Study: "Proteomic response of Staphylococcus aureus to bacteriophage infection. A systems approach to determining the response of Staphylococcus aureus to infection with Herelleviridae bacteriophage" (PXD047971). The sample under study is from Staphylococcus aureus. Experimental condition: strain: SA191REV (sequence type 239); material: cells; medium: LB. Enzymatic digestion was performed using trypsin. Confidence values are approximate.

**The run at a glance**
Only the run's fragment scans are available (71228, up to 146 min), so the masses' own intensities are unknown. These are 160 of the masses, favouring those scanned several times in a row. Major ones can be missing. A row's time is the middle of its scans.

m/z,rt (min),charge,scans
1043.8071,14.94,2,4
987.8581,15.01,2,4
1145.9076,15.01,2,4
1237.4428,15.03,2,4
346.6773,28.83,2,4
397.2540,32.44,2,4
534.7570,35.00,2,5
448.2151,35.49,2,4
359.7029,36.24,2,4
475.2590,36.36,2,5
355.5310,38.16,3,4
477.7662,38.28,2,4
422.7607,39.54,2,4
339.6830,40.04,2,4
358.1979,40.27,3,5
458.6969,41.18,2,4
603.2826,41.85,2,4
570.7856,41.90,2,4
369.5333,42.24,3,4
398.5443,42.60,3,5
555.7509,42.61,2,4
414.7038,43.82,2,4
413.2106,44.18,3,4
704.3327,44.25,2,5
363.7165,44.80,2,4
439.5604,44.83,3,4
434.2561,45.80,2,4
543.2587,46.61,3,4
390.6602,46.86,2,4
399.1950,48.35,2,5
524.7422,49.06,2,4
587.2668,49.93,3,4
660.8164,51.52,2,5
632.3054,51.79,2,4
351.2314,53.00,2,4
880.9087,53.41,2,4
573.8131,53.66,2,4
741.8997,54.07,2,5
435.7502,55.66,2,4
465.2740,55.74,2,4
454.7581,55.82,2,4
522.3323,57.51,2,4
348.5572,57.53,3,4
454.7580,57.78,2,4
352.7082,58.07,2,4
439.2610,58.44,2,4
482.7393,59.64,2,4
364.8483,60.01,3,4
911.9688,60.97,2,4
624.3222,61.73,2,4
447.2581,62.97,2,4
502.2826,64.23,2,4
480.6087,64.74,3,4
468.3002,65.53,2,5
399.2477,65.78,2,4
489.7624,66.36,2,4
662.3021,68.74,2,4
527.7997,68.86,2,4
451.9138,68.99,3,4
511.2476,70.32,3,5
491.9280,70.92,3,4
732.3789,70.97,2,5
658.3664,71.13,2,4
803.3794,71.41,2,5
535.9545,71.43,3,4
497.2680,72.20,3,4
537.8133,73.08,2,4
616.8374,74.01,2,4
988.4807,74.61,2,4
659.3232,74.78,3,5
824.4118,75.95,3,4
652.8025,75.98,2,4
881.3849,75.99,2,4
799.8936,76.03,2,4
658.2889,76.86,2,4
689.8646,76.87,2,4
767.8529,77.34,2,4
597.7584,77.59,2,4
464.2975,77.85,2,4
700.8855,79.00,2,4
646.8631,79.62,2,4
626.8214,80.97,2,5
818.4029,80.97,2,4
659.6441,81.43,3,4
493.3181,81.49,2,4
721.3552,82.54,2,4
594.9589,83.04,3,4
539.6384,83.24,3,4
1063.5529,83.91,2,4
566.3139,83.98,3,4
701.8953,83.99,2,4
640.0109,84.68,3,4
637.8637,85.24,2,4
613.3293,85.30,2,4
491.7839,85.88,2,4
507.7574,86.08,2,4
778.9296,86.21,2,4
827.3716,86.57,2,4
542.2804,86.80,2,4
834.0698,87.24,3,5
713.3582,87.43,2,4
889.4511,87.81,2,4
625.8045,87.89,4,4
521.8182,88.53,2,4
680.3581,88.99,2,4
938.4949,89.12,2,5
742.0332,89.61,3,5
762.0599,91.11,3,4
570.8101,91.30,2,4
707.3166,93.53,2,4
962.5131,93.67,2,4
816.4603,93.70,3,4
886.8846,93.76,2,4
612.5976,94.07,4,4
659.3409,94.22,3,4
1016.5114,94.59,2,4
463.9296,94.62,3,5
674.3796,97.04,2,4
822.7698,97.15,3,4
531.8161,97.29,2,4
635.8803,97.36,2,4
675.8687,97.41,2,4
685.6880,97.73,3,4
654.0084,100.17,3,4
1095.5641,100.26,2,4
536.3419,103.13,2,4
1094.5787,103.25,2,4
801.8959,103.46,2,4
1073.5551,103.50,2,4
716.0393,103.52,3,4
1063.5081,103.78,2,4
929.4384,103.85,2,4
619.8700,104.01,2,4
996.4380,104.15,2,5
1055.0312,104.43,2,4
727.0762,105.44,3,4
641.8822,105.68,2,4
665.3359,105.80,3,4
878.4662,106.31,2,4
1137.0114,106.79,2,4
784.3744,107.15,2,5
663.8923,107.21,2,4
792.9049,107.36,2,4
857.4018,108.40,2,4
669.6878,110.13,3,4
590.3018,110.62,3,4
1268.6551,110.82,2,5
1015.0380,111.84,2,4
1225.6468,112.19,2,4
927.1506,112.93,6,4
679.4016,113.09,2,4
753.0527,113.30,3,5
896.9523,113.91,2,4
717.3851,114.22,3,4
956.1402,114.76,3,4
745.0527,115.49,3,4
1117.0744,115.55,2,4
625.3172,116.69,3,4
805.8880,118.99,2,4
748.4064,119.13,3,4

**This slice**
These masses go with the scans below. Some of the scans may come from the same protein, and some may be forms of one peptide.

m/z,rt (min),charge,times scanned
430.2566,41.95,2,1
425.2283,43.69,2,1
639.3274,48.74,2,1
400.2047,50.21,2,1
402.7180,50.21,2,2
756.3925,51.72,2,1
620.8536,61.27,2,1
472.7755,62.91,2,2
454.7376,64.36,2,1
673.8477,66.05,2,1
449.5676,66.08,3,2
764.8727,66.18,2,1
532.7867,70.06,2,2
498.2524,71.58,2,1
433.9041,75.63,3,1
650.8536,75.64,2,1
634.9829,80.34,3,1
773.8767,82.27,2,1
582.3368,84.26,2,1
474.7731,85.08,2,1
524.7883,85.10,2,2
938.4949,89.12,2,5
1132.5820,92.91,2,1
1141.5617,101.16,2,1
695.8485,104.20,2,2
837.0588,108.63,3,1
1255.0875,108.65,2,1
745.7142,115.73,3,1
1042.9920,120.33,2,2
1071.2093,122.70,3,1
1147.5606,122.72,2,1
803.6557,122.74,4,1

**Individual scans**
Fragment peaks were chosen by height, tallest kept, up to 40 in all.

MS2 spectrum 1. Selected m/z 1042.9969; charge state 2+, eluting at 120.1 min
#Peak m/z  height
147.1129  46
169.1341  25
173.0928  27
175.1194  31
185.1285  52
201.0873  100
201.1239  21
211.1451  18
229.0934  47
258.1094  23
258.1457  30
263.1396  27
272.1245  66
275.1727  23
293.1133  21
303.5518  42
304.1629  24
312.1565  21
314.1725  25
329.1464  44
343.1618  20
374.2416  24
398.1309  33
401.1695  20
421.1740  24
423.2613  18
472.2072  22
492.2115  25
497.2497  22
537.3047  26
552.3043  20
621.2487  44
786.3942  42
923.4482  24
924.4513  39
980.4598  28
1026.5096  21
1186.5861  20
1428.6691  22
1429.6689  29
Hits: no reliable match
Seems to contain ions of: IAEAEAAGADYVGEAEYVQK, charge 2, m/z 1042.49; its peaks: y1 at 147.1129; b2 at 185.1285; y2 at 275.1727; b3 at 314.1725; y3 at 374.2416; y4 at 537.3047; y8 at 923.4482; y13 at 1428.6691

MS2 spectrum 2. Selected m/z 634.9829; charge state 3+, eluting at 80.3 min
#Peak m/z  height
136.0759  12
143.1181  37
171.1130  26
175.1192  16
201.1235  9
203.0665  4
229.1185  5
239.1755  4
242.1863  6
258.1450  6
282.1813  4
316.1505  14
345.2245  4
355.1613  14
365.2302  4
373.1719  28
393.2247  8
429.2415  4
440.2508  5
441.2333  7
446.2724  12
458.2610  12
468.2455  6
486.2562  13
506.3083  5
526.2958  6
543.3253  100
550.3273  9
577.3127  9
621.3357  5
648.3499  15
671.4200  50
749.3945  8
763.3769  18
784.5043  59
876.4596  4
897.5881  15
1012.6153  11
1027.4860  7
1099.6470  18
Hits:
- LAAHIDQYDIDAMTGIR	99%
From: Alkyl hydroperoxide reductase subunit F (ahpF, P66012)
Identified fragments: Y immonium at 136.0759; y1 at 175.1192; y3 at 345.2245; a4 at 365.2302; b4 at 393.2247; y4-NH3 at 429.2415; y4 at 446.2724; b5 at 506.3083; y5 at 577.3127; b6 at 621.3357; y6 at 648.3499; b7 at 749.3945; y7 at 763.3769; y8 at 876.4596; b9 at 1027.4860

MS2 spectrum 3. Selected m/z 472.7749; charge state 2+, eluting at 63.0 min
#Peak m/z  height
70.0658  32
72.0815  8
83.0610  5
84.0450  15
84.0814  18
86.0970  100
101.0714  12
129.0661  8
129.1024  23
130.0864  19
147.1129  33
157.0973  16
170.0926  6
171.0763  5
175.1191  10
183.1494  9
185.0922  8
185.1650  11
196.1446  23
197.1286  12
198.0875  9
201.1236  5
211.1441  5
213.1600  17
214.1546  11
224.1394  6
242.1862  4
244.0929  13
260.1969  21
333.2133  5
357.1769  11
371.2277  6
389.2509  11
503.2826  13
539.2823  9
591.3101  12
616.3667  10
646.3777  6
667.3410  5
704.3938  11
Hits:
- QSIIDQIK	99%
From: Alkyl hydroperoxide reductase subunit F (ahpF, P66012)
Identified fragments: Q-NH3 immonium at 84.0450; K-NH3 immonium at 84.0814; L/I immonium at 86.0970; a1 at 101.0714; y1-H2O at 129.1024; y1-NH3 at 130.0864; y1 at 147.1129; b2-H2O at 198.0875; int. SI at 201.1236; y2-H2O at 242.1862; int. DQ at 244.0929; y2 at 260.1969; int. IDQ at 357.1769; y3-NH3 at 371.2277; y4 at 503.2826; b5-H2O at 539.2823; y5 at 616.3667; b6-H2O at 667.3410

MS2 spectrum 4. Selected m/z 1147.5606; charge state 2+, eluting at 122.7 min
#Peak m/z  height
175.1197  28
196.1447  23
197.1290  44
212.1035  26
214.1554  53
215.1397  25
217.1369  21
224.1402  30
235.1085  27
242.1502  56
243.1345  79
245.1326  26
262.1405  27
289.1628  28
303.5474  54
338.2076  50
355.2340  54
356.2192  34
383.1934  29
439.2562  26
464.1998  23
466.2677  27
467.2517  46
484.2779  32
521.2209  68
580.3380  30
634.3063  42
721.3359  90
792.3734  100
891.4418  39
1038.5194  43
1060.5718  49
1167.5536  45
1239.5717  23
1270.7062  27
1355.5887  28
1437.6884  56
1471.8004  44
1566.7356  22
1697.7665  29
Hits:
- QLLELMEGNVEFVASLGSDDK	99%
From: a variant or close relative of Alkyl hydroperoxide reductase subunit F (ahpF, P66012)
Identified fragments: a2 at 214.1554; int. LE-CO at 215.1397; int. LM-CO at 217.1369; b2-H2O at 224.1402; b2 at 242.1502; int. LE at 243.1345; int. LM at 245.1326; y2 at 262.1405; b3-NH3 at 338.2076; b3 at 355.2340; int. LLE at 356.2192; y4 at 464.1998; b4-H2O at 466.2677; b4-NH3 at 467.2517; b4 at 484.2779; y5 at 521.2209; b5-NH3 at 580.3380; y6 at 634.3063; y7 at 721.3359; y8 at 792.3734; y9 at 891.4418; y10 at 1038.5194; y11 at 1167.5536; y14 at 1437.6884; y15 at 1566.7356; y16 at 1697.7665

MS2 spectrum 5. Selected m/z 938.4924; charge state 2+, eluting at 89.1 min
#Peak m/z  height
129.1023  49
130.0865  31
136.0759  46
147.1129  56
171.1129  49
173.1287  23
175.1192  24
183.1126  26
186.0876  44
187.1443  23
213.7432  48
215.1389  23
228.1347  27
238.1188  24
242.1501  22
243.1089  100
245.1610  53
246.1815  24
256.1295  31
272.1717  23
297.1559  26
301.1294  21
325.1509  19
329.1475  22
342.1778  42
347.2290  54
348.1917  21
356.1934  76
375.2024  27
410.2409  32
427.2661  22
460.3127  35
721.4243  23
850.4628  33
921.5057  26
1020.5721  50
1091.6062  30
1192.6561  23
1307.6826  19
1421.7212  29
Hits:
- IGGQVNDTAGIENFITVK	99%
From: Alkyl hydroperoxide reductase subunit F (ahpF, P66012)
Identified fragments: y1-H2O at 129.1023; y1-NH3 at 130.0865; y1 at 147.1129; b2 at 171.1129; int. GQ at 186.0876; int. IT-CO at 187.1443; int. IT at 215.1389; b3 at 228.1347; int. AGI at 242.1501; int. GGQ at 243.1089; y2 at 246.1815; int. VND at 329.1475; int. QVN at 342.1778; y3 at 347.2290; b4 at 356.1934; int. NFI at 375.2024; y4 at 460.3127; y6 at 721.4243; y7 at 850.4628; y9 at 1020.5721; y10 at 1091.6062; y11 at 1192.6561; y12 at 1307.6826; y13 at 1421.7212

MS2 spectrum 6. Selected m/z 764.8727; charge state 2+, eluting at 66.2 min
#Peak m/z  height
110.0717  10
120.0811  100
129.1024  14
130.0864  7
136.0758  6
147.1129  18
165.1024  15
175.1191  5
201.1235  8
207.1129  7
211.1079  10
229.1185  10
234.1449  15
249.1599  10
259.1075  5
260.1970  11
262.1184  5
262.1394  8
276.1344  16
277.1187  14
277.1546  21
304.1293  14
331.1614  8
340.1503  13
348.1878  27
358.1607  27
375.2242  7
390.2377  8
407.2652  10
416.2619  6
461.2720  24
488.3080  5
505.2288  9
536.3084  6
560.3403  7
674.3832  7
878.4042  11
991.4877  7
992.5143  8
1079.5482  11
Hits:
- SSFQSGNFNVINSK	99%
From: ATP-binding cassette domain-containing protein (D7S40_04435, A0A641A7R4)
Identified fragments: F immonium at 120.0811; y1-H2O at 129.1024; y1-NH3 at 130.0864; y1 at 147.1129; y2 at 234.1449; int. NF at 262.1184; int. FQ at 276.1344; b3-H2O at 304.1293; y3-NH3 at 331.1614; y3 at 348.1878; y4 at 461.2720; y5 at 560.3403; y6 at 674.3832; y9 at 992.5143; y10 at 1079.5482

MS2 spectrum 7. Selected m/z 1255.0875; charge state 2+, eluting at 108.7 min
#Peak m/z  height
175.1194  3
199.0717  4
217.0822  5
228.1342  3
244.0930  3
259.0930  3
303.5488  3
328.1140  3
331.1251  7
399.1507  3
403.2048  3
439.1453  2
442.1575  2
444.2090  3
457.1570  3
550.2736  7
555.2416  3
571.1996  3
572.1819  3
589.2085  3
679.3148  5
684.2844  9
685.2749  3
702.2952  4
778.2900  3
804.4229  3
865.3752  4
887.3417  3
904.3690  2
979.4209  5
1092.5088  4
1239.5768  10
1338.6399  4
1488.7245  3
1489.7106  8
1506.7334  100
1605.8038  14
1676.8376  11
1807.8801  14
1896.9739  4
Hits:
- EESENIMAVPAVFLNGEEFGNGR	99%
From: Alkyl hydroperoxide reductase subunit F (ahpF, P66012)
Identified fragments: y1 at 175.1194; int. ES-H2O at 199.0717; int. ES at 217.0822; int. NI at 228.1342; int. EN at 244.0930; b2 at 259.0930; b3-H2O at 328.1140; int. SEN at 331.1251; y4 at 403.2048; int. SENI at 444.2090; b4-H2O at 457.1570; y5 at 550.2736; b5-H2O at 571.1996; b5-NH3 at 572.1819; b5 at 589.2085; y6 at 679.3148; b6-H2O at 684.2844; b6-NH3 at 685.2749; b6 at 702.2952; y8 at 865.3752; b8-NH3 at 887.3417; b8 at 904.3690; y9 at 979.4209; y10 at 1092.5088; y11 at 1239.5768; y12 at 1338.6399; y14-H2O at 1488.7245; y14-NH3 at 1489.7106; y14 at 1506.7334; y15 at 1605.8038; y16 at 1676.8376; y17 at 1807.8801

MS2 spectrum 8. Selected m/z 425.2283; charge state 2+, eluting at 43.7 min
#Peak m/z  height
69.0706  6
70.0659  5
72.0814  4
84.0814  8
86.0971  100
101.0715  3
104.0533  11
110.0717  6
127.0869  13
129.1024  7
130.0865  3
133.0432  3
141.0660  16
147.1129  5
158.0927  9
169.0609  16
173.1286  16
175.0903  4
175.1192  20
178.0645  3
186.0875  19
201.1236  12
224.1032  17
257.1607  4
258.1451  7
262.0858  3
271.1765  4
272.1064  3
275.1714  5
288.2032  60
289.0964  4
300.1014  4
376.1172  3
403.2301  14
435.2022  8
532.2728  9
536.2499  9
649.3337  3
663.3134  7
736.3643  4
Hits:
- ISLTC[Carbamidomethyl]QK	99%
From: Alkyl hydroperoxide reductase subunit F (ahpF, P66012)
Identified fragments: K-NH3 immonium at 84.0814; L/I immonium at 86.0971; Q immonium at 101.0715; y1-H2O at 129.1024; y1-NH3 at 130.0865; C(cam) immonium at 133.0432; y1 at 147.1129; a2 at 173.1286; b2 at 201.1236; y2-H2O at 257.1607; y2-NH3 at 258.1451; y2 at 275.1714; y3 at 435.2022; y4 at 536.2499; y5 at 649.3337; y6 at 736.3643

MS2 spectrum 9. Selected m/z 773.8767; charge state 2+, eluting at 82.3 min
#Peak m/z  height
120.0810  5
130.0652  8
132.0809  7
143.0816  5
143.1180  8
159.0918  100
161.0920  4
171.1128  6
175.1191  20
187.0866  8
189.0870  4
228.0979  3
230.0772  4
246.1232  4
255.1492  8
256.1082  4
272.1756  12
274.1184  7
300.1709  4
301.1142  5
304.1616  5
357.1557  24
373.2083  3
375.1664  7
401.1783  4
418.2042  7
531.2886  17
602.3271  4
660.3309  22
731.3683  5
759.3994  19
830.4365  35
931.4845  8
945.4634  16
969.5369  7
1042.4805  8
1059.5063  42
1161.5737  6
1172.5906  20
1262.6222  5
Hits:
- TSWLNDAVELNER	99%
From: a variant or close relative of Alkyl hydroperoxide reductase subunit F (ahpF, P66012)
Identified fragments: int. AV-CO at 143.1180; W immonium at 159.0918; a2 at 161.0920; int. AV at 171.1128; y1 at 175.1191; b2 at 189.0870; int. ND at 230.0772; int. SW-CO at 246.1232; int. SW-H2O at 256.1082; int. WL-CO at 272.1756; int. SW at 274.1184; int. WL at 300.1709; int. NDA at 301.1142; y2 at 304.1616; b3-H2O at 357.1557; b3 at 375.1664; y3-NH3 at 401.1783; y3 at 418.2042; y4 at 531.2886; y5 at 660.3309; y6 at 759.3994; y7 at 830.4365; y8 at 945.4634; y9-NH3 at 1042.4805; y9 at 1059.5063; y10 at 1172.5906

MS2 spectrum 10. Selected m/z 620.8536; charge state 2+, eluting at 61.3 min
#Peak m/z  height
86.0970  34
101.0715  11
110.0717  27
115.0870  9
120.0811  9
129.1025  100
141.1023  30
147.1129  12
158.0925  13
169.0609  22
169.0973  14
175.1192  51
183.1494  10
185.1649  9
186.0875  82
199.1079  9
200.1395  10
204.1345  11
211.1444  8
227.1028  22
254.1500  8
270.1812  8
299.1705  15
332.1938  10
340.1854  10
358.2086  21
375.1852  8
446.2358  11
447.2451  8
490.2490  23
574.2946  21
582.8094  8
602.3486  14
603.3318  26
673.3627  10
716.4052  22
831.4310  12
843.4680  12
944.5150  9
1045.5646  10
Hits:
- GQIVGLVGANGAGK	99%
From: ATP-binding cassette domain-containing protein (D7S40_04435, A0A641A7R4)
Identified fragments: L/I immonium at 86.0970; Q immonium at 101.0715; y1-H2O at 129.1025; y1 at 147.1129; a2 at 158.0925; b2-NH3 at 169.0609; b2 at 186.0875; y2 at 204.1345; int. IVG at 270.1812; b3 at 299.1705; y4 at 332.1938; y5 at 446.2358; y7 at 574.2946; y8 at 673.3627; y10 at 843.4680

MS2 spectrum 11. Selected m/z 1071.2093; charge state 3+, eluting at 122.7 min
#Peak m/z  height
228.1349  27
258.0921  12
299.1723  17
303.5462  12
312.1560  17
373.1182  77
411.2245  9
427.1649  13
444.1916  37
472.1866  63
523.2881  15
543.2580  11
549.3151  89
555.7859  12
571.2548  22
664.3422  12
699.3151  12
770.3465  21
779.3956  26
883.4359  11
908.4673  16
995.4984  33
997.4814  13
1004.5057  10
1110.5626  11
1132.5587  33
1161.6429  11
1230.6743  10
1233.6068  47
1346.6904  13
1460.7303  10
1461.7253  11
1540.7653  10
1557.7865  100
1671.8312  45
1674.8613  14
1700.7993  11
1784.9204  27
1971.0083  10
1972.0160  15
Hits:
- C[Carbamidomethyl]PDVVQALNLMSVINPNITHSMIDGAVFR	98%
From: Alkyl hydroperoxide reductase subunit F (ahpF, P66012)
Identified fragments: int. VQ at 228.1349; b2 at 258.0921; int. VQA at 299.1723; int. PDV at 312.1560; b3 at 373.1182; int. PDVV at 411.2245; a4 at 444.1916; b4 at 472.1866; a5 at 543.2580; y5 at 549.3151; b5 at 571.2548; y6 at 664.3422; b6 at 699.3151; b7 at 770.3465; y14 2+ at 779.3956; b8 at 883.4359; y8 at 908.4673; y9 at 995.4984; b9 at 997.4814; b10 at 1110.5626; y10 at 1132.5587; y11 at 1233.6068; y12 at 1346.6904; y13 at 1460.7303; y13 iso1 at 1461.7253; y14 at 1557.7865; y15 at 1671.8312; y16 at 1784.9204; y18 at 1971.0083; y18 iso1 at 1972.0160

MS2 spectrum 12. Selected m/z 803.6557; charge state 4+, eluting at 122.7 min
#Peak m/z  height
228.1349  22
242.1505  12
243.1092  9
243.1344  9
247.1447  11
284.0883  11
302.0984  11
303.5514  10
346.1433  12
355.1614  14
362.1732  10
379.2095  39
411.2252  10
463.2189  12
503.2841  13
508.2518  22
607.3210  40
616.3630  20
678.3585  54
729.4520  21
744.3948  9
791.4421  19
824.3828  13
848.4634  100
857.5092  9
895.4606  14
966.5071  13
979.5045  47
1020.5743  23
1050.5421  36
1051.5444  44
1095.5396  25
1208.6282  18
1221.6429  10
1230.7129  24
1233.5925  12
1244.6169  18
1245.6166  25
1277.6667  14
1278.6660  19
Hits:
- C[Carbamidomethyl]PDVVQALNLMSVINPNITHSMIDGAVFR	45%
- other	55%
From: Alkyl hydroperoxide reductase subunit F (ahpF, P66012), if the peptide is right
Identified fragments: y19 2+ at 1051.5444; y22 2+ at 1221.6429; y11 at 1233.5925

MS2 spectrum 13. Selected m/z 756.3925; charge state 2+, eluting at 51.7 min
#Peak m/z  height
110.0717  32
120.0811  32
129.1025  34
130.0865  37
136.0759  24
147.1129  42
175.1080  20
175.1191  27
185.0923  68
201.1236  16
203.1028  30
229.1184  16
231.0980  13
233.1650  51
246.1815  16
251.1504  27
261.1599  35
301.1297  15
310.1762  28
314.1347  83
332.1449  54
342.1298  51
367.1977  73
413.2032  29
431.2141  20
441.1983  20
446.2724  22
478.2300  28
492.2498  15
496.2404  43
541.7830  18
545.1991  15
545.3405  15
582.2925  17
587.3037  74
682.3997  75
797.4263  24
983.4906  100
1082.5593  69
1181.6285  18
Hits:
- TTEVVGENHVTGIR	99%
From: a variant or close relative of Alkyl hydroperoxide reductase subunit F (ahpF, P66012)
Identified fragments: H immonium at 110.0717; a2 at 175.1080; y1 at 175.1191; b2-H2O at 185.0923; b2 at 203.1028; b3-H2O at 314.1347; b3 at 332.1449; b4-H2O at 413.2032; b4 at 431.2141; y4 at 446.2724; y5 at 545.3405; b6 at 587.3037; y6 at 682.3997

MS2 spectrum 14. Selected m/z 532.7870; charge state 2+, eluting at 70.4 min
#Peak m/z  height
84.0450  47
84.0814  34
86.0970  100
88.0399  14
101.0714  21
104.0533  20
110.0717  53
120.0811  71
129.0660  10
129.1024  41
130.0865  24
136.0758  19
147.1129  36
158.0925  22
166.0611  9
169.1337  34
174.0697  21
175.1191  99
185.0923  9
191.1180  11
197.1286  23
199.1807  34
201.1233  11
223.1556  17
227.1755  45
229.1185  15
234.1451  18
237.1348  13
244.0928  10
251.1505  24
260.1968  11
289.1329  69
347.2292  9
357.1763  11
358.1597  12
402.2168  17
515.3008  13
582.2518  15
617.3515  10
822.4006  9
Hits:
- M[Oxidation]TIQDILSK	90%
From: Alkyl hydroperoxide reductase subunit F (ahpF, P66012)
Identified fragments: Q-NH3 immonium at 84.0450; K-NH3 immonium at 84.0814; L/I immonium at 86.0970; D immonium at 88.0399; Q immonium at 101.0714; M immonium at 104.0533; y1-H2O at 129.1024; y1-NH3 at 130.0865; y1 at 147.1129; b2-CH4SO at 185.0923; y2 at 234.1451; y3 at 347.2292

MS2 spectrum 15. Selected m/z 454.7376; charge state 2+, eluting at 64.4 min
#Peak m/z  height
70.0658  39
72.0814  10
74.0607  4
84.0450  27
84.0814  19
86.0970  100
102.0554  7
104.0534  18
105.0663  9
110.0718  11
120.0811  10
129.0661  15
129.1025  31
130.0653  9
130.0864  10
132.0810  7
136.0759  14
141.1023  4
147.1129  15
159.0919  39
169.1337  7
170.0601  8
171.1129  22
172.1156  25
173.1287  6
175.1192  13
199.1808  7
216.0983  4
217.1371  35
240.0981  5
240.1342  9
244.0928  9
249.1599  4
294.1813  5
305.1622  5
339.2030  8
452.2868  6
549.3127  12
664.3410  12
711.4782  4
Hits:
- MIDGAVFR	70%
- other	30%
From: Alkyl hydroperoxide reductase subunit F (ahpF, P66012), if the peptide is right
Identified fragments: V immonium at 72.0814; L/I immonium at 86.0970; M immonium at 104.0534; F immonium at 120.0811; y1 at 175.1192; a2 at 217.1371; int. DGA at 244.0928; y2-NH3 at 305.1622; y5 at 549.3127; y6 at 664.3410

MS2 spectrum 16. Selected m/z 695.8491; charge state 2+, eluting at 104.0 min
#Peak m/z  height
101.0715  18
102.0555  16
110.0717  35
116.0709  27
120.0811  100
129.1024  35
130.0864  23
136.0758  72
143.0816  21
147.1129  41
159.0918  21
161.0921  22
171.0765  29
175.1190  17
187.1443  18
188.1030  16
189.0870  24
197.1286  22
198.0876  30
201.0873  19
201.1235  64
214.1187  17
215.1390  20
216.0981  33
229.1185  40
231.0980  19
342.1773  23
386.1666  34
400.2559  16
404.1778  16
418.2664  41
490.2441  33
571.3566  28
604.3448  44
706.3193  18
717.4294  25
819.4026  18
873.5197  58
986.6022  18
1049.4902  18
Hits:
- DLLTEITDMSPR	99%
From: a variant or close relative of Alkyl hydroperoxide reductase subunit F (ahpF, P66012)
Identified fragments: E immonium at 102.0555; y1 at 175.1190; a2 at 201.1235; b2 at 229.1185; y3-NH3 at 342.1773; y4 at 490.2441; y6 at 706.3193; y7 at 819.4026; y9 at 1049.4902

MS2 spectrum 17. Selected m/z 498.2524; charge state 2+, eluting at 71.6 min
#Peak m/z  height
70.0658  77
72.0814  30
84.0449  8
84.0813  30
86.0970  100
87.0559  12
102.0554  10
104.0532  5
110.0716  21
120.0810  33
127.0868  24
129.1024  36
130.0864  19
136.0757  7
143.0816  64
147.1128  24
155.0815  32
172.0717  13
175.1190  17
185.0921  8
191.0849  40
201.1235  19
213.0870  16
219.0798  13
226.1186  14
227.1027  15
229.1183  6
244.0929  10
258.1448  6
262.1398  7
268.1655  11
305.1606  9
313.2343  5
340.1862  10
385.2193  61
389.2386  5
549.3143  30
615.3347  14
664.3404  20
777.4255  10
Hits:
- SMIDGAVFR	80%
- other	20%
From: Alkyl hydroperoxide reductase subunit F (ahpF, P66012), if the peptide is right
Identified fragments: V immonium at 72.0814; L/I immonium at 86.0970; M immonium at 104.0532; F immonium at 120.0810; y1 at 175.1190; a2 at 191.0849; b2 at 219.0798; int. DGA at 244.0929; y2-NH3 at 305.1606; y5 at 549.3143; y6 at 664.3404; y7 at 777.4255

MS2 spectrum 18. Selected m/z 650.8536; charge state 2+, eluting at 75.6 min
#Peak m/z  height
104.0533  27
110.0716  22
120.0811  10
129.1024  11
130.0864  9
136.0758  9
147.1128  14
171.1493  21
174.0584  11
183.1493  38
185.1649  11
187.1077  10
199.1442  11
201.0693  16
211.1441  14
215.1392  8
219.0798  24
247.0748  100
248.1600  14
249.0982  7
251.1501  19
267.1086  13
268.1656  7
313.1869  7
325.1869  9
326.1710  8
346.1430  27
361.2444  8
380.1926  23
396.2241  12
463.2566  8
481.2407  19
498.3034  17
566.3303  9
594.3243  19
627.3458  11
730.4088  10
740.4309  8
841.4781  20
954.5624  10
Hits:
- MDVLTIEHLTK at M+1	99%
From: ATP-binding cassette domain-containing protein (D7S40_04435, A0A641A7R4)
Identified fragments: M immonium at 104.0533; H immonium at 110.0716; y1-H2O at 129.1024; y1-NH3 at 130.0864; y1 at 147.1128; int. LT at 215.1392; a2 at 219.0798; b2 at 247.0748; y2 at 248.1600; int. EH-H2O at 249.0982; int. HL at 251.1501; int. EH at 267.1086; b3 at 346.1430; y3 at 361.2444; int. IEH at 380.1926; int. TIEH at 481.2407; y4 at 498.3034; y5 at 627.3458; y6 at 740.4309; y7 at 841.4781; y8 at 954.5624

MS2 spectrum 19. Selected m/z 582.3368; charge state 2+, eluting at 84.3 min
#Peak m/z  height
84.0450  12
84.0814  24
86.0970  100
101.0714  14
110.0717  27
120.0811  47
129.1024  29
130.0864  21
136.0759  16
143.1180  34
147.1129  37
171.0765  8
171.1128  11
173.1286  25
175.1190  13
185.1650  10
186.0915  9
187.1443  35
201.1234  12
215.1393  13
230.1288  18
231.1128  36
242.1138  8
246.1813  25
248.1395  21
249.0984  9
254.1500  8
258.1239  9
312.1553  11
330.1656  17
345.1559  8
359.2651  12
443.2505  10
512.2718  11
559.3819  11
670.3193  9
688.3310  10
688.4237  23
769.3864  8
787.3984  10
Hits:
- QFSIETVIVK	99%
From: VOC family protein (D7S40_09040, A0A641A6Z0)
Identified fragments: E-H2O immonium at 84.0450; K-NH3 immonium at 84.0814; L/I immonium at 86.0970; a1 at 101.0714; F immonium at 120.0811; y1-H2O at 129.1024; y1-NH3 at 130.0864; y1 at 147.1129; int. SI-CO at 173.1286; int. SI at 201.1234; y2 at 246.1813; a2 at 248.1395; b2-H2O at 258.1239; int. SIE-H2O at 312.1553; int. SIE at 330.1656; b3-H2O at 345.1559; y3 at 359.2651; int. IETV at 443.2505; y5 at 559.3819; b6-H2O at 688.3310; y6 at 688.4237; b7-H2O at 787.3984

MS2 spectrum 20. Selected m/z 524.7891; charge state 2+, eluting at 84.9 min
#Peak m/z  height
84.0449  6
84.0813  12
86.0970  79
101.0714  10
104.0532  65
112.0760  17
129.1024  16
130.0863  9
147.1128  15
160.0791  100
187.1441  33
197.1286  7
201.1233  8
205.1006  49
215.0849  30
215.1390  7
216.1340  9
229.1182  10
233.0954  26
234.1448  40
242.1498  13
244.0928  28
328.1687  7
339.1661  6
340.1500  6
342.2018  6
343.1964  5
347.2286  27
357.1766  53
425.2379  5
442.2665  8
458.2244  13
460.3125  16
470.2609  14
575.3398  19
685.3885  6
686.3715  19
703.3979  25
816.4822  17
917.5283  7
Relative to scan 14, the neutral mass is about 16.00 Da lighter. The peaks in common include scan 14's y1, y2 and y3.
Hits:
- MTIQDILSK	99%
From: Alkyl hydroperoxide reductase subunit F (ahpF, P66012)
Identified fragments: Q-NH3 immonium at 84.0449; K-NH3 immonium at 84.0813; L/I immonium at 86.0970; Q immonium at 101.0714; M immonium at 104.0532; y1-H2O at 129.1024; y1-NH3 at 130.0863; y1 at 147.1128; int. TI-CO at 187.1441; int. TI-H2O at 197.1286; int. LS at 201.1233; a2 at 205.1006; b2-H2O at 215.0849; int. TI at 215.1390; y2-H2O at 216.1340; int. DI at 229.1182; b2 at 233.0954; y2 at 234.1448; int. IQ at 242.1498; int. QD at 244.0928; b3-H2O at 328.1687; int. DIL at 342.2018; y6-H2O 2+ at 343.1964; y3 at 347.2286; int. IQD at 357.1766; int. TIQD at 458.2244; y4 at 460.3125; int. IQDI at 470.2609; y5 at 575.3398; y6-H2O at 685.3885; y6-NH3 at 686.3715; y6 at 703.3979; y7 at 816.4822; y8 at 917.5283

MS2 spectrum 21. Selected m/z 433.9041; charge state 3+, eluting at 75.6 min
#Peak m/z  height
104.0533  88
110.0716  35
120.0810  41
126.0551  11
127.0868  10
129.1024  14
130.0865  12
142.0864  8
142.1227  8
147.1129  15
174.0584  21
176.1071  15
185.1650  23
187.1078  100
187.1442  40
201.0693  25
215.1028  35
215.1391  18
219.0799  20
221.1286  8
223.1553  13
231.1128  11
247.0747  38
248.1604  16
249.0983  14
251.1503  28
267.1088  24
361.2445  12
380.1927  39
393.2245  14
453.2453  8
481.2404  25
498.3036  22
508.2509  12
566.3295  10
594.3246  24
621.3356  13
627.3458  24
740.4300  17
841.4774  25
Hits:
- MDVLTIEHLTK	99%
From: ATP-binding cassette domain-containing protein (D7S40_04435, A0A641A7R4)
Identified fragments: M immonium at 104.0533; H immonium at 110.0716; y1-H2O at 129.1024; y1-NH3 at 130.0865; y1 at 147.1129; a2 at 219.0799; b2 at 247.0747; y2 at 248.1604; y3 at 361.2445; int. IEH at 380.1927; int. TIEH at 481.2404; y4 at 498.3036; y5 at 627.3458; y6 at 740.4300; y7 at 841.4774

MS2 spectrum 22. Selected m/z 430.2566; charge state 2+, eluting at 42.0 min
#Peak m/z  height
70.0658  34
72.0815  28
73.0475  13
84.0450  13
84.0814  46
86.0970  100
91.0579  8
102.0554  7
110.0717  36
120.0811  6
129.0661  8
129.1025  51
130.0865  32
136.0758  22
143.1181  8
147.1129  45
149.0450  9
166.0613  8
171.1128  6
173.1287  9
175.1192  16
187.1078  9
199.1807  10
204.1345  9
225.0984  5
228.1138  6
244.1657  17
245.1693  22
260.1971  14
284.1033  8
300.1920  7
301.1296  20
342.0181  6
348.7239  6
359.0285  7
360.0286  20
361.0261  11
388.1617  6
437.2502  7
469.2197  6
Hits:
- YHSVIIK	99%
From: VOC family protein (D7S40_09040, A0A641A6Z0)
Identified fragments: V immonium at 72.0815; K-NH3 immonium at 84.0814; L/I immonium at 86.0970; H immonium at 110.0717; y1-H2O at 129.1025; y1-NH3 at 130.0865; Y immonium at 136.0758; y1 at 147.1129; int. SV at 187.1078; int. HS at 225.0984; y2 at 260.1971; int. SVI at 300.1920; b2 at 301.1296; y6 2+ at 348.7239; b3 at 388.1617; int. HSVI at 437.2502; b4-H2O at 469.2197

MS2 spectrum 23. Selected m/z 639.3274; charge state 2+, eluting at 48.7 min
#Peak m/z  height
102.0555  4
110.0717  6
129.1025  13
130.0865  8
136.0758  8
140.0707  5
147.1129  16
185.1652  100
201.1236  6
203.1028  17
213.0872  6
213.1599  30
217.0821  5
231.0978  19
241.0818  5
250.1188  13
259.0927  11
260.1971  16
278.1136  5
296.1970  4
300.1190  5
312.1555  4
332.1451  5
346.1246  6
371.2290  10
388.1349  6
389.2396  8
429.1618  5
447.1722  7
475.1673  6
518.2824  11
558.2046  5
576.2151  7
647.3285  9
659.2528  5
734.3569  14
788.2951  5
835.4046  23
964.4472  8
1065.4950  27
Hits:
- IVTETSEEELK	99%
From: ATP-binding cassette domain-containing protein (D7S40_04435, A0A641A7R4)
Identified fragments: E immonium at 102.0555; y1-H2O at 129.1025; y1-NH3 at 130.0865; y1 at 147.1129; a2 at 185.1652; int. VT at 201.1236; int. TE-CO at 203.1028; int. TE-H2O at 213.0872; b2 at 213.1599; int. SE at 217.0821; int. TE at 231.0978; int. EE-H2O at 241.0818; int. EE at 259.0927; y2 at 260.1971; b3-H2O at 296.1970; int. TET at 332.1451; int. SEE at 346.1246; y3-H2O at 371.2290; int. EEE at 388.1349; y3 at 389.2396; int. ETSE at 447.1722; int. SEEE at 475.1673; y4 at 518.2824; y5 at 647.3285; y6 at 734.3569; y7 at 835.4046; y8 at 964.4472; y9 at 1065.4950

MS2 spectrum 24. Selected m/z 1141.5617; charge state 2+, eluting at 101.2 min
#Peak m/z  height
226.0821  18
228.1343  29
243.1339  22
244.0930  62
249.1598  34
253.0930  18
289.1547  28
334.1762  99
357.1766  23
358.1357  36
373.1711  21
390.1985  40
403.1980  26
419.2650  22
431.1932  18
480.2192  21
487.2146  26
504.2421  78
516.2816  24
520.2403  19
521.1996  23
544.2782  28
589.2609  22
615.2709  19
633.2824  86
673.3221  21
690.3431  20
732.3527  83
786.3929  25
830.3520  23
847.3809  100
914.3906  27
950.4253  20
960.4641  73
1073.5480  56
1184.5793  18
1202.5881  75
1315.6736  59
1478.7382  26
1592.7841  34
Hits:
- LGYINENYIELLDVENNEK	99%
From: VOC family protein (D7S40_09040, A0A641A6Z0)
Identified fragments: int. NE-H2O at 226.0821; int. IN at 228.1343; int. IE at 243.1339; int. NE at 244.0930; b3 at 334.1762; int. INE at 357.1766; int. NEN at 358.1357; y3-NH3 at 373.1711; y3 at 390.1985; y4-NH3 at 487.2146; y4 at 504.2421; int. YINE at 520.2403; int. NENY at 521.1996; b5-NH3 at 544.2782; y5-H2O at 615.2709; y5 at 633.2824; b6-NH3 at 673.3221; b6 at 690.3431; y6 at 732.3527; y7-NH3 at 830.3520; y7 at 847.3809; b8-NH3 at 950.4253; y8 at 960.4641; y9 at 1073.5480; y10-H2O at 1184.5793; y10 at 1202.5881; y11 at 1315.6736; y12 at 1478.7382; y13 at 1592.7841

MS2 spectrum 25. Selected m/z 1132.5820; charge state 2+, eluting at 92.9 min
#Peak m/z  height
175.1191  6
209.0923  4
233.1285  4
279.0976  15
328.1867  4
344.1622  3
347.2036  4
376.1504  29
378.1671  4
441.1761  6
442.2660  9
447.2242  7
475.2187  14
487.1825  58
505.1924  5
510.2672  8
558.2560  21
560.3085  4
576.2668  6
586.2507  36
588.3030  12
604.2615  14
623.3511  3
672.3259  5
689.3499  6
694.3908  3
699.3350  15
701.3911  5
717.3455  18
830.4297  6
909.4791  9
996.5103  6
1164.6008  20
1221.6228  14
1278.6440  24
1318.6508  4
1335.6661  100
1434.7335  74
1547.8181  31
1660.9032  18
Hits:
- EPYDVLIVGGGPASGSAAIYTAR	99%
From: Alkyl hydroperoxide reductase subunit F (ahpF, P66012)
Identified fragments: y1 at 175.1191; b2-H2O at 209.0923; int. YD at 279.0976; int. DVL at 328.1867; y3 at 347.2036; int. PYD at 376.1504; int. YDV at 378.1671; int. PYDV at 475.2187; b4-H2O at 487.1825; b4 at 505.1924; y4 at 510.2672; a5 at 576.2668; b5-H2O at 586.2507; int. PYDVL at 588.3030; b5 at 604.2615; y5 at 623.3511; a6 at 689.3499; y6 at 694.3908; b6-H2O at 699.3350; int. PYDVLI at 701.3911; b6 at 717.3455; b7 at 830.4297; y9 at 909.4791; y10 at 996.5103; y12 at 1164.6008; y13 at 1221.6228; y14 at 1278.6440; y15-NH3 at 1318.6508; y15 at 1335.6661; y16 at 1434.7335; y17 at 1547.8181; y18 at 1660.9032

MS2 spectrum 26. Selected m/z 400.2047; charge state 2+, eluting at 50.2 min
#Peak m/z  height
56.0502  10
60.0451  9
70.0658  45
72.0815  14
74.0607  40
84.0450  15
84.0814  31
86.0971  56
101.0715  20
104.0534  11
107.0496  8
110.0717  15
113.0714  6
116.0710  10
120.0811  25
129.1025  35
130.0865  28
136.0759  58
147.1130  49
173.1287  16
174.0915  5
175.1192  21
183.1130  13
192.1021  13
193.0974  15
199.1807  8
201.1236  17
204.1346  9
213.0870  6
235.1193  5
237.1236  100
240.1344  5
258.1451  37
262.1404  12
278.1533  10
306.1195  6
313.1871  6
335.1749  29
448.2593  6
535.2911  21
Hits:
- TYSLGMK	99%
From: ATP-binding cassette domain-containing protein (D7S40_04435, A0A641A7R4)
Identified fragments: S immonium at 60.0451; a1 at 74.0607; K-NH3 immonium at 84.0814; L/I immonium at 86.0971; M immonium at 104.0534; y1-H2O at 129.1025; y1-NH3 at 130.0865; Y immonium at 136.0759; y1 at 147.1130; int. SL-CO at 173.1287; int. SL-H2O at 183.1130; int. SL at 201.1236; a2 at 237.1236; int. SLG-H2O at 240.1344; int. SLG at 258.1451; y2 at 278.1533; y3 at 335.1749; y4 at 448.2593; y5 at 535.2911

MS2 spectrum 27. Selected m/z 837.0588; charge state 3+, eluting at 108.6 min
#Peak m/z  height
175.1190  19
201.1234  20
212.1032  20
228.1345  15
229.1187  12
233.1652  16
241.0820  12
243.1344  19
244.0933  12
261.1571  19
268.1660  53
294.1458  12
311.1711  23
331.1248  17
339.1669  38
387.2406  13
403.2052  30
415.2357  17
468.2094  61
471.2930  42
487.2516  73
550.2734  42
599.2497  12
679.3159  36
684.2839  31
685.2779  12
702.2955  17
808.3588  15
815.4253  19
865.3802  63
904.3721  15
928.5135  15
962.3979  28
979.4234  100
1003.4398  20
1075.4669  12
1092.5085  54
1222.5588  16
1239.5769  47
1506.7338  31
The same neutral mass as scan 7, at another charge and at about the same time. Recurring here: that scan's y4, y5, y6, y8, y9, y10, y11 and y14.
Hits:
- EESENIMAVPAVFLNGEEFGNGR	99%
From: Alkyl hydroperoxide reductase subunit F (ahpF, P66012)
Identified fragments: y1 at 175.1190; int. NI at 228.1345; b2-H2O at 241.0820; int. EN at 244.0933; int. AVP at 268.1660; int. SEN at 331.1248; y4 at 403.2052; int. IMAV at 415.2357; y5 at 550.2734; y6 at 679.3159; b6-H2O at 684.2839; b6 at 702.2955; y7 at 808.3588; y8 at 865.3802; b8 at 904.3721; y9-NH3 at 962.3979; y9 at 979.4234; b9 at 1003.4398; y10 at 1092.5085; y11-NH3 at 1222.5588; y11 at 1239.5769; y14 at 1506.7338

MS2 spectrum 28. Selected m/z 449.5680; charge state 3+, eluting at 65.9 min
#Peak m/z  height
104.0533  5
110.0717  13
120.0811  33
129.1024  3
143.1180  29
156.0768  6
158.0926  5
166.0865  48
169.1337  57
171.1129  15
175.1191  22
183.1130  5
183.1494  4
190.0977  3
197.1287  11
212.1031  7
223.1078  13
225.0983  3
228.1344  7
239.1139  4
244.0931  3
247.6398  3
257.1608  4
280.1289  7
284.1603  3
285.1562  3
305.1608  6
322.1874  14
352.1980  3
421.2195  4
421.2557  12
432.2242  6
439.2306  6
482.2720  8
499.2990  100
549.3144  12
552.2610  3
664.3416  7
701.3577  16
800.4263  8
Hits:
- ITHSMIDGAVFR	99%
From: Alkyl hydroperoxide reductase subunit F (ahpF, P66012)
Identified fragments: M immonium at 104.0533; H immonium at 110.0717; F immonium at 120.0811; y1-NH3 at 158.0926; y1 at 175.1191; b2-H2O at 197.1287; int. GAV at 228.1344; int. DGA at 244.0931; y2-NH3 at 305.1608; y2 at 322.1874; b3 at 352.1980; b4-H2O at 421.2195; y3 at 421.2557; b4 at 439.2306; y5 at 549.3144; b5-H2O at 552.2610; y6 at 664.3416

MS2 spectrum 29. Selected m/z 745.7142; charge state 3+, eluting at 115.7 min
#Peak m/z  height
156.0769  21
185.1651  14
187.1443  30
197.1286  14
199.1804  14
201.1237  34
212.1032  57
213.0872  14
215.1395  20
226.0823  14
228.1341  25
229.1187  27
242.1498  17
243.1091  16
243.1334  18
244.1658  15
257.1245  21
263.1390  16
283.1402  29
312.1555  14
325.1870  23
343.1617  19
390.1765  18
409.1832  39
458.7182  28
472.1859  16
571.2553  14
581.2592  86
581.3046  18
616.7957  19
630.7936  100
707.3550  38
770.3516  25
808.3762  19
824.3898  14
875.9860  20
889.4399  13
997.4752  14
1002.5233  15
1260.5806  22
Relative to scan 11, this peptide measures about 976.49 Da lighter. Shared peaks include that scan's b4, b5, b7 and b9. Shifted by that mass: that scan's y10 to 156.0769 (y1 here), y11 to 257.1245 (y2 here), y14 to 581.3046 (y5 here).
Hits:
- C[Carbamidomethyl]PDVVQALNLMSVINPNITH	90%
From: Alkyl hydroperoxide reductase subunit F (ahpF, P66012)
Identified fragments: y1 at 156.0769; y2 at 257.1245; b4 at 472.1859; b5 at 571.2553; y5 at 581.3046; b7 at 770.3516; b9 at 997.4752

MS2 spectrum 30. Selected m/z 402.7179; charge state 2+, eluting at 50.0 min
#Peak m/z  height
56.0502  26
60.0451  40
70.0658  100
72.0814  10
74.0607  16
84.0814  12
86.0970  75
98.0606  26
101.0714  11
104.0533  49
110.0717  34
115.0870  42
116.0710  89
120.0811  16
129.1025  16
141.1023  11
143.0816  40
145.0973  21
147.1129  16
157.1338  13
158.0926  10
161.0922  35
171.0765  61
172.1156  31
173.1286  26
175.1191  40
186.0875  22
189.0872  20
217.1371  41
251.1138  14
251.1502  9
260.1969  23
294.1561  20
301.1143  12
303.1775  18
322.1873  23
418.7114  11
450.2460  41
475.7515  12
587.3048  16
Hits:
- MLNADLK	75%
- other	25%
From: Alkyl hydroperoxide reductase subunit F (ahpF, P66012), if the peptide is right
Identified fragments: K-NH3 immonium at 84.0814; L/I immonium at 86.0970; M immonium at 104.0533; y1-H2O at 129.1025; y1 at 147.1129; a2 at 217.1371; y2 at 260.1969

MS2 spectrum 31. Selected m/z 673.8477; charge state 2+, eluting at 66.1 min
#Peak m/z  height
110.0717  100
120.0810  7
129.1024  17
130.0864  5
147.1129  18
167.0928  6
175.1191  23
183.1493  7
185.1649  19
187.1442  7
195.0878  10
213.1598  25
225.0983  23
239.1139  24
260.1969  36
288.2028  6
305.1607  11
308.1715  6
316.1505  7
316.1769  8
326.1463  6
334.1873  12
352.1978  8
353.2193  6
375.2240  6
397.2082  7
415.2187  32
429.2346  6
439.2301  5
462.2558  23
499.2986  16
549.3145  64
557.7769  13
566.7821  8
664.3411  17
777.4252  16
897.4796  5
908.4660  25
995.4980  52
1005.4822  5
The same neutral mass as scan 28, at another charge and at about the same time. Recurring here: scan 28's b3, b4, y1, y5 and y6.
Hits:
- ITHSMIDGAVFR	99%
From: Alkyl hydroperoxide reductase subunit F (ahpF, P66012)
Identified fragments: H immonium at 110.0717; F immonium at 120.0810; y1 at 175.1191; a2 at 187.1442; int. HS at 225.0983; int. TH at 239.1139; y2-NH3 at 305.1607; int. THS at 326.1463; b3-H2O at 334.1873; b3 at 352.1978; b4 at 439.2301; y5 at 549.3145; y10-H2O 2+ at 557.7769; y10 2+ at 566.7821; y6 at 664.3411; y7 at 777.4252; y8 at 908.4660; y9 at 995.4980

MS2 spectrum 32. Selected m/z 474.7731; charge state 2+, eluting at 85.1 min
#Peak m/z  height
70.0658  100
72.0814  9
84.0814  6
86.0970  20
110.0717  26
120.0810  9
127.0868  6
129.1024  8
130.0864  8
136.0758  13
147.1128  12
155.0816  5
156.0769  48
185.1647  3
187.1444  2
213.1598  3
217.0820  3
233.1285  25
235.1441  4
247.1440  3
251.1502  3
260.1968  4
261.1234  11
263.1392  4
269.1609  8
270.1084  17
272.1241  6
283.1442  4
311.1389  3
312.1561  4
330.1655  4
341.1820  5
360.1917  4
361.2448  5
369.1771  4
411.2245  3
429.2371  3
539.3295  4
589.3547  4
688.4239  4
Hits:
- KGSVDTTIK	35%
- other	65%
From: PadR family transcriptional regulator (EIG94_17185, A0AB74E2G1), if the peptide is right
Identified fragments: V immonium at 72.0814; K-NH3 immonium at 84.0814; L/I immonium at 86.0970; y1-H2O at 129.1024; y1-NH3 at 130.0864; y1 at 147.1128; y2 at 260.1968; y3 at 361.2448

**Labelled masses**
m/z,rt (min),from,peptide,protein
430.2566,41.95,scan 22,YHSVIIK,VOC family protein (A0A641A6Z0)
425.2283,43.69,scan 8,ISLTC[Carbamidomethyl]QK,ahpF
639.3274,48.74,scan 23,IVTETSEEELK,ATP-binding cassette domain-containing protein (A0A641A7R4)
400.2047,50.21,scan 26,TYSLGMK,ATP-binding cassette domain-containing protein (A0A641A7R4)
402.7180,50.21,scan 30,MLNADLK (uncertain),"ahpF, if the peptide is right"
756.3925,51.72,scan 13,TTEVVGENHVTGIR,a variant or close relative of ahpF
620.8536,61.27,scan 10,GQIVGLVGANGAGK,ATP-binding cassette domain-containing protein (A0A641A7R4)
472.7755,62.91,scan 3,QSIIDQIK,ahpF
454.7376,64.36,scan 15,MIDGAVFR (uncertain),"ahpF, if the peptide is right"
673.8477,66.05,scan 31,ITHSMIDGAVFR,ahpF
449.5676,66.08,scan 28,ITHSMIDGAVFR,ahpF
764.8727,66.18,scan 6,SSFQSGNFNVINSK,ATP-binding cassette domain-containing protein (A0A641A7R4)
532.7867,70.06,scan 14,M[Oxidation]TIQDILSK,ahpF
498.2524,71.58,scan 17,SMIDGAVFR (uncertain),"ahpF, if the peptide is right"
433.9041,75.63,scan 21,MDVLTIEHLTK,ATP-binding cassette domain-containing protein (A0A641A7R4)
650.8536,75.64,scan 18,MDVLTIEHLTK at M+1,ATP-binding cassette domain-containing protein (A0A641A7R4)
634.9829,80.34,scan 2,LAAHIDQYDIDAMTGIR,ahpF
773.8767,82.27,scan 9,TSWLNDAVELNER,a variant or close relative of ahpF
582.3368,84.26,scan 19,QFSIETVIVK,VOC family protein (A0A641A6Z0)
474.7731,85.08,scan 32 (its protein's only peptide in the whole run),KGSVDTTIK (only a guess),"PadR family transcriptional regulator (A0AB74E2G1), if the peptide is right (rests on one peptide)"
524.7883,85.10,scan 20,MTIQDILSK,ahpF
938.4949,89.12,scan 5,IGGQVNDTAGIENFITVK,ahpF
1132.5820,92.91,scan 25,EPYDVLIVGGGPASGSAAIYTAR,ahpF
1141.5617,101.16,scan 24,LGYINENYIELLDVENNEK,VOC family protein (A0A641A6Z0)
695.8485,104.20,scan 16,DLLTEITDMSPR,a variant or close relative of ahpF
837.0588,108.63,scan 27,EESENIMAVPAVFLNGEEFGNGR,ahpF
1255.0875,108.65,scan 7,EESENIMAVPAVFLNGEEFGNGR,ahpF
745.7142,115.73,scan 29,C[Carbamidomethyl]PDVVQALNLMSVINPNITH,ahpF
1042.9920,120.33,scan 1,unlabelled,-
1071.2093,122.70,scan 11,C[Carbamidomethyl]PDVVQALNLMSVINPNITHSMIDGAVFR,ahpF
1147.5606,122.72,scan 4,QLLELMEGNVEFVASLGSDDK,a variant or close relative of ahpF
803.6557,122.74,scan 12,C[Carbamidomethyl]PDVVQALNLMSVINPNITHSMIDGAVFR (only a guess),"ahpF, if the peptide is right"

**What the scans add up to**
- Scans 2, 3, 4, 5, 7, 8, 9, 11, 13, 14, 16, 20, 25, 27, 28, 29 and 31: 14 peptides of Alkyl hydroperoxide reductase subunit F (ahpF, P66012) or of its close relatives. Scans 12, 15, 17 and 30 may belong here too.
- Scans 6, 10, 18, 21, 23 and 26: 5 peptides of ATP-binding cassette domain-containing protein (D7S40_04435, A0A641A7R4). These scans cover residues 1-11, 29-42, 53-66, 122-128 and 200-210 of its 231 residues.
- Scans 19, 22 and 24: 3 peptides of VOC family protein (D7S40_09040, A0A641A6Z0). These scans cover residues 42-60, 168-177 and 225-231 of its 254 residues.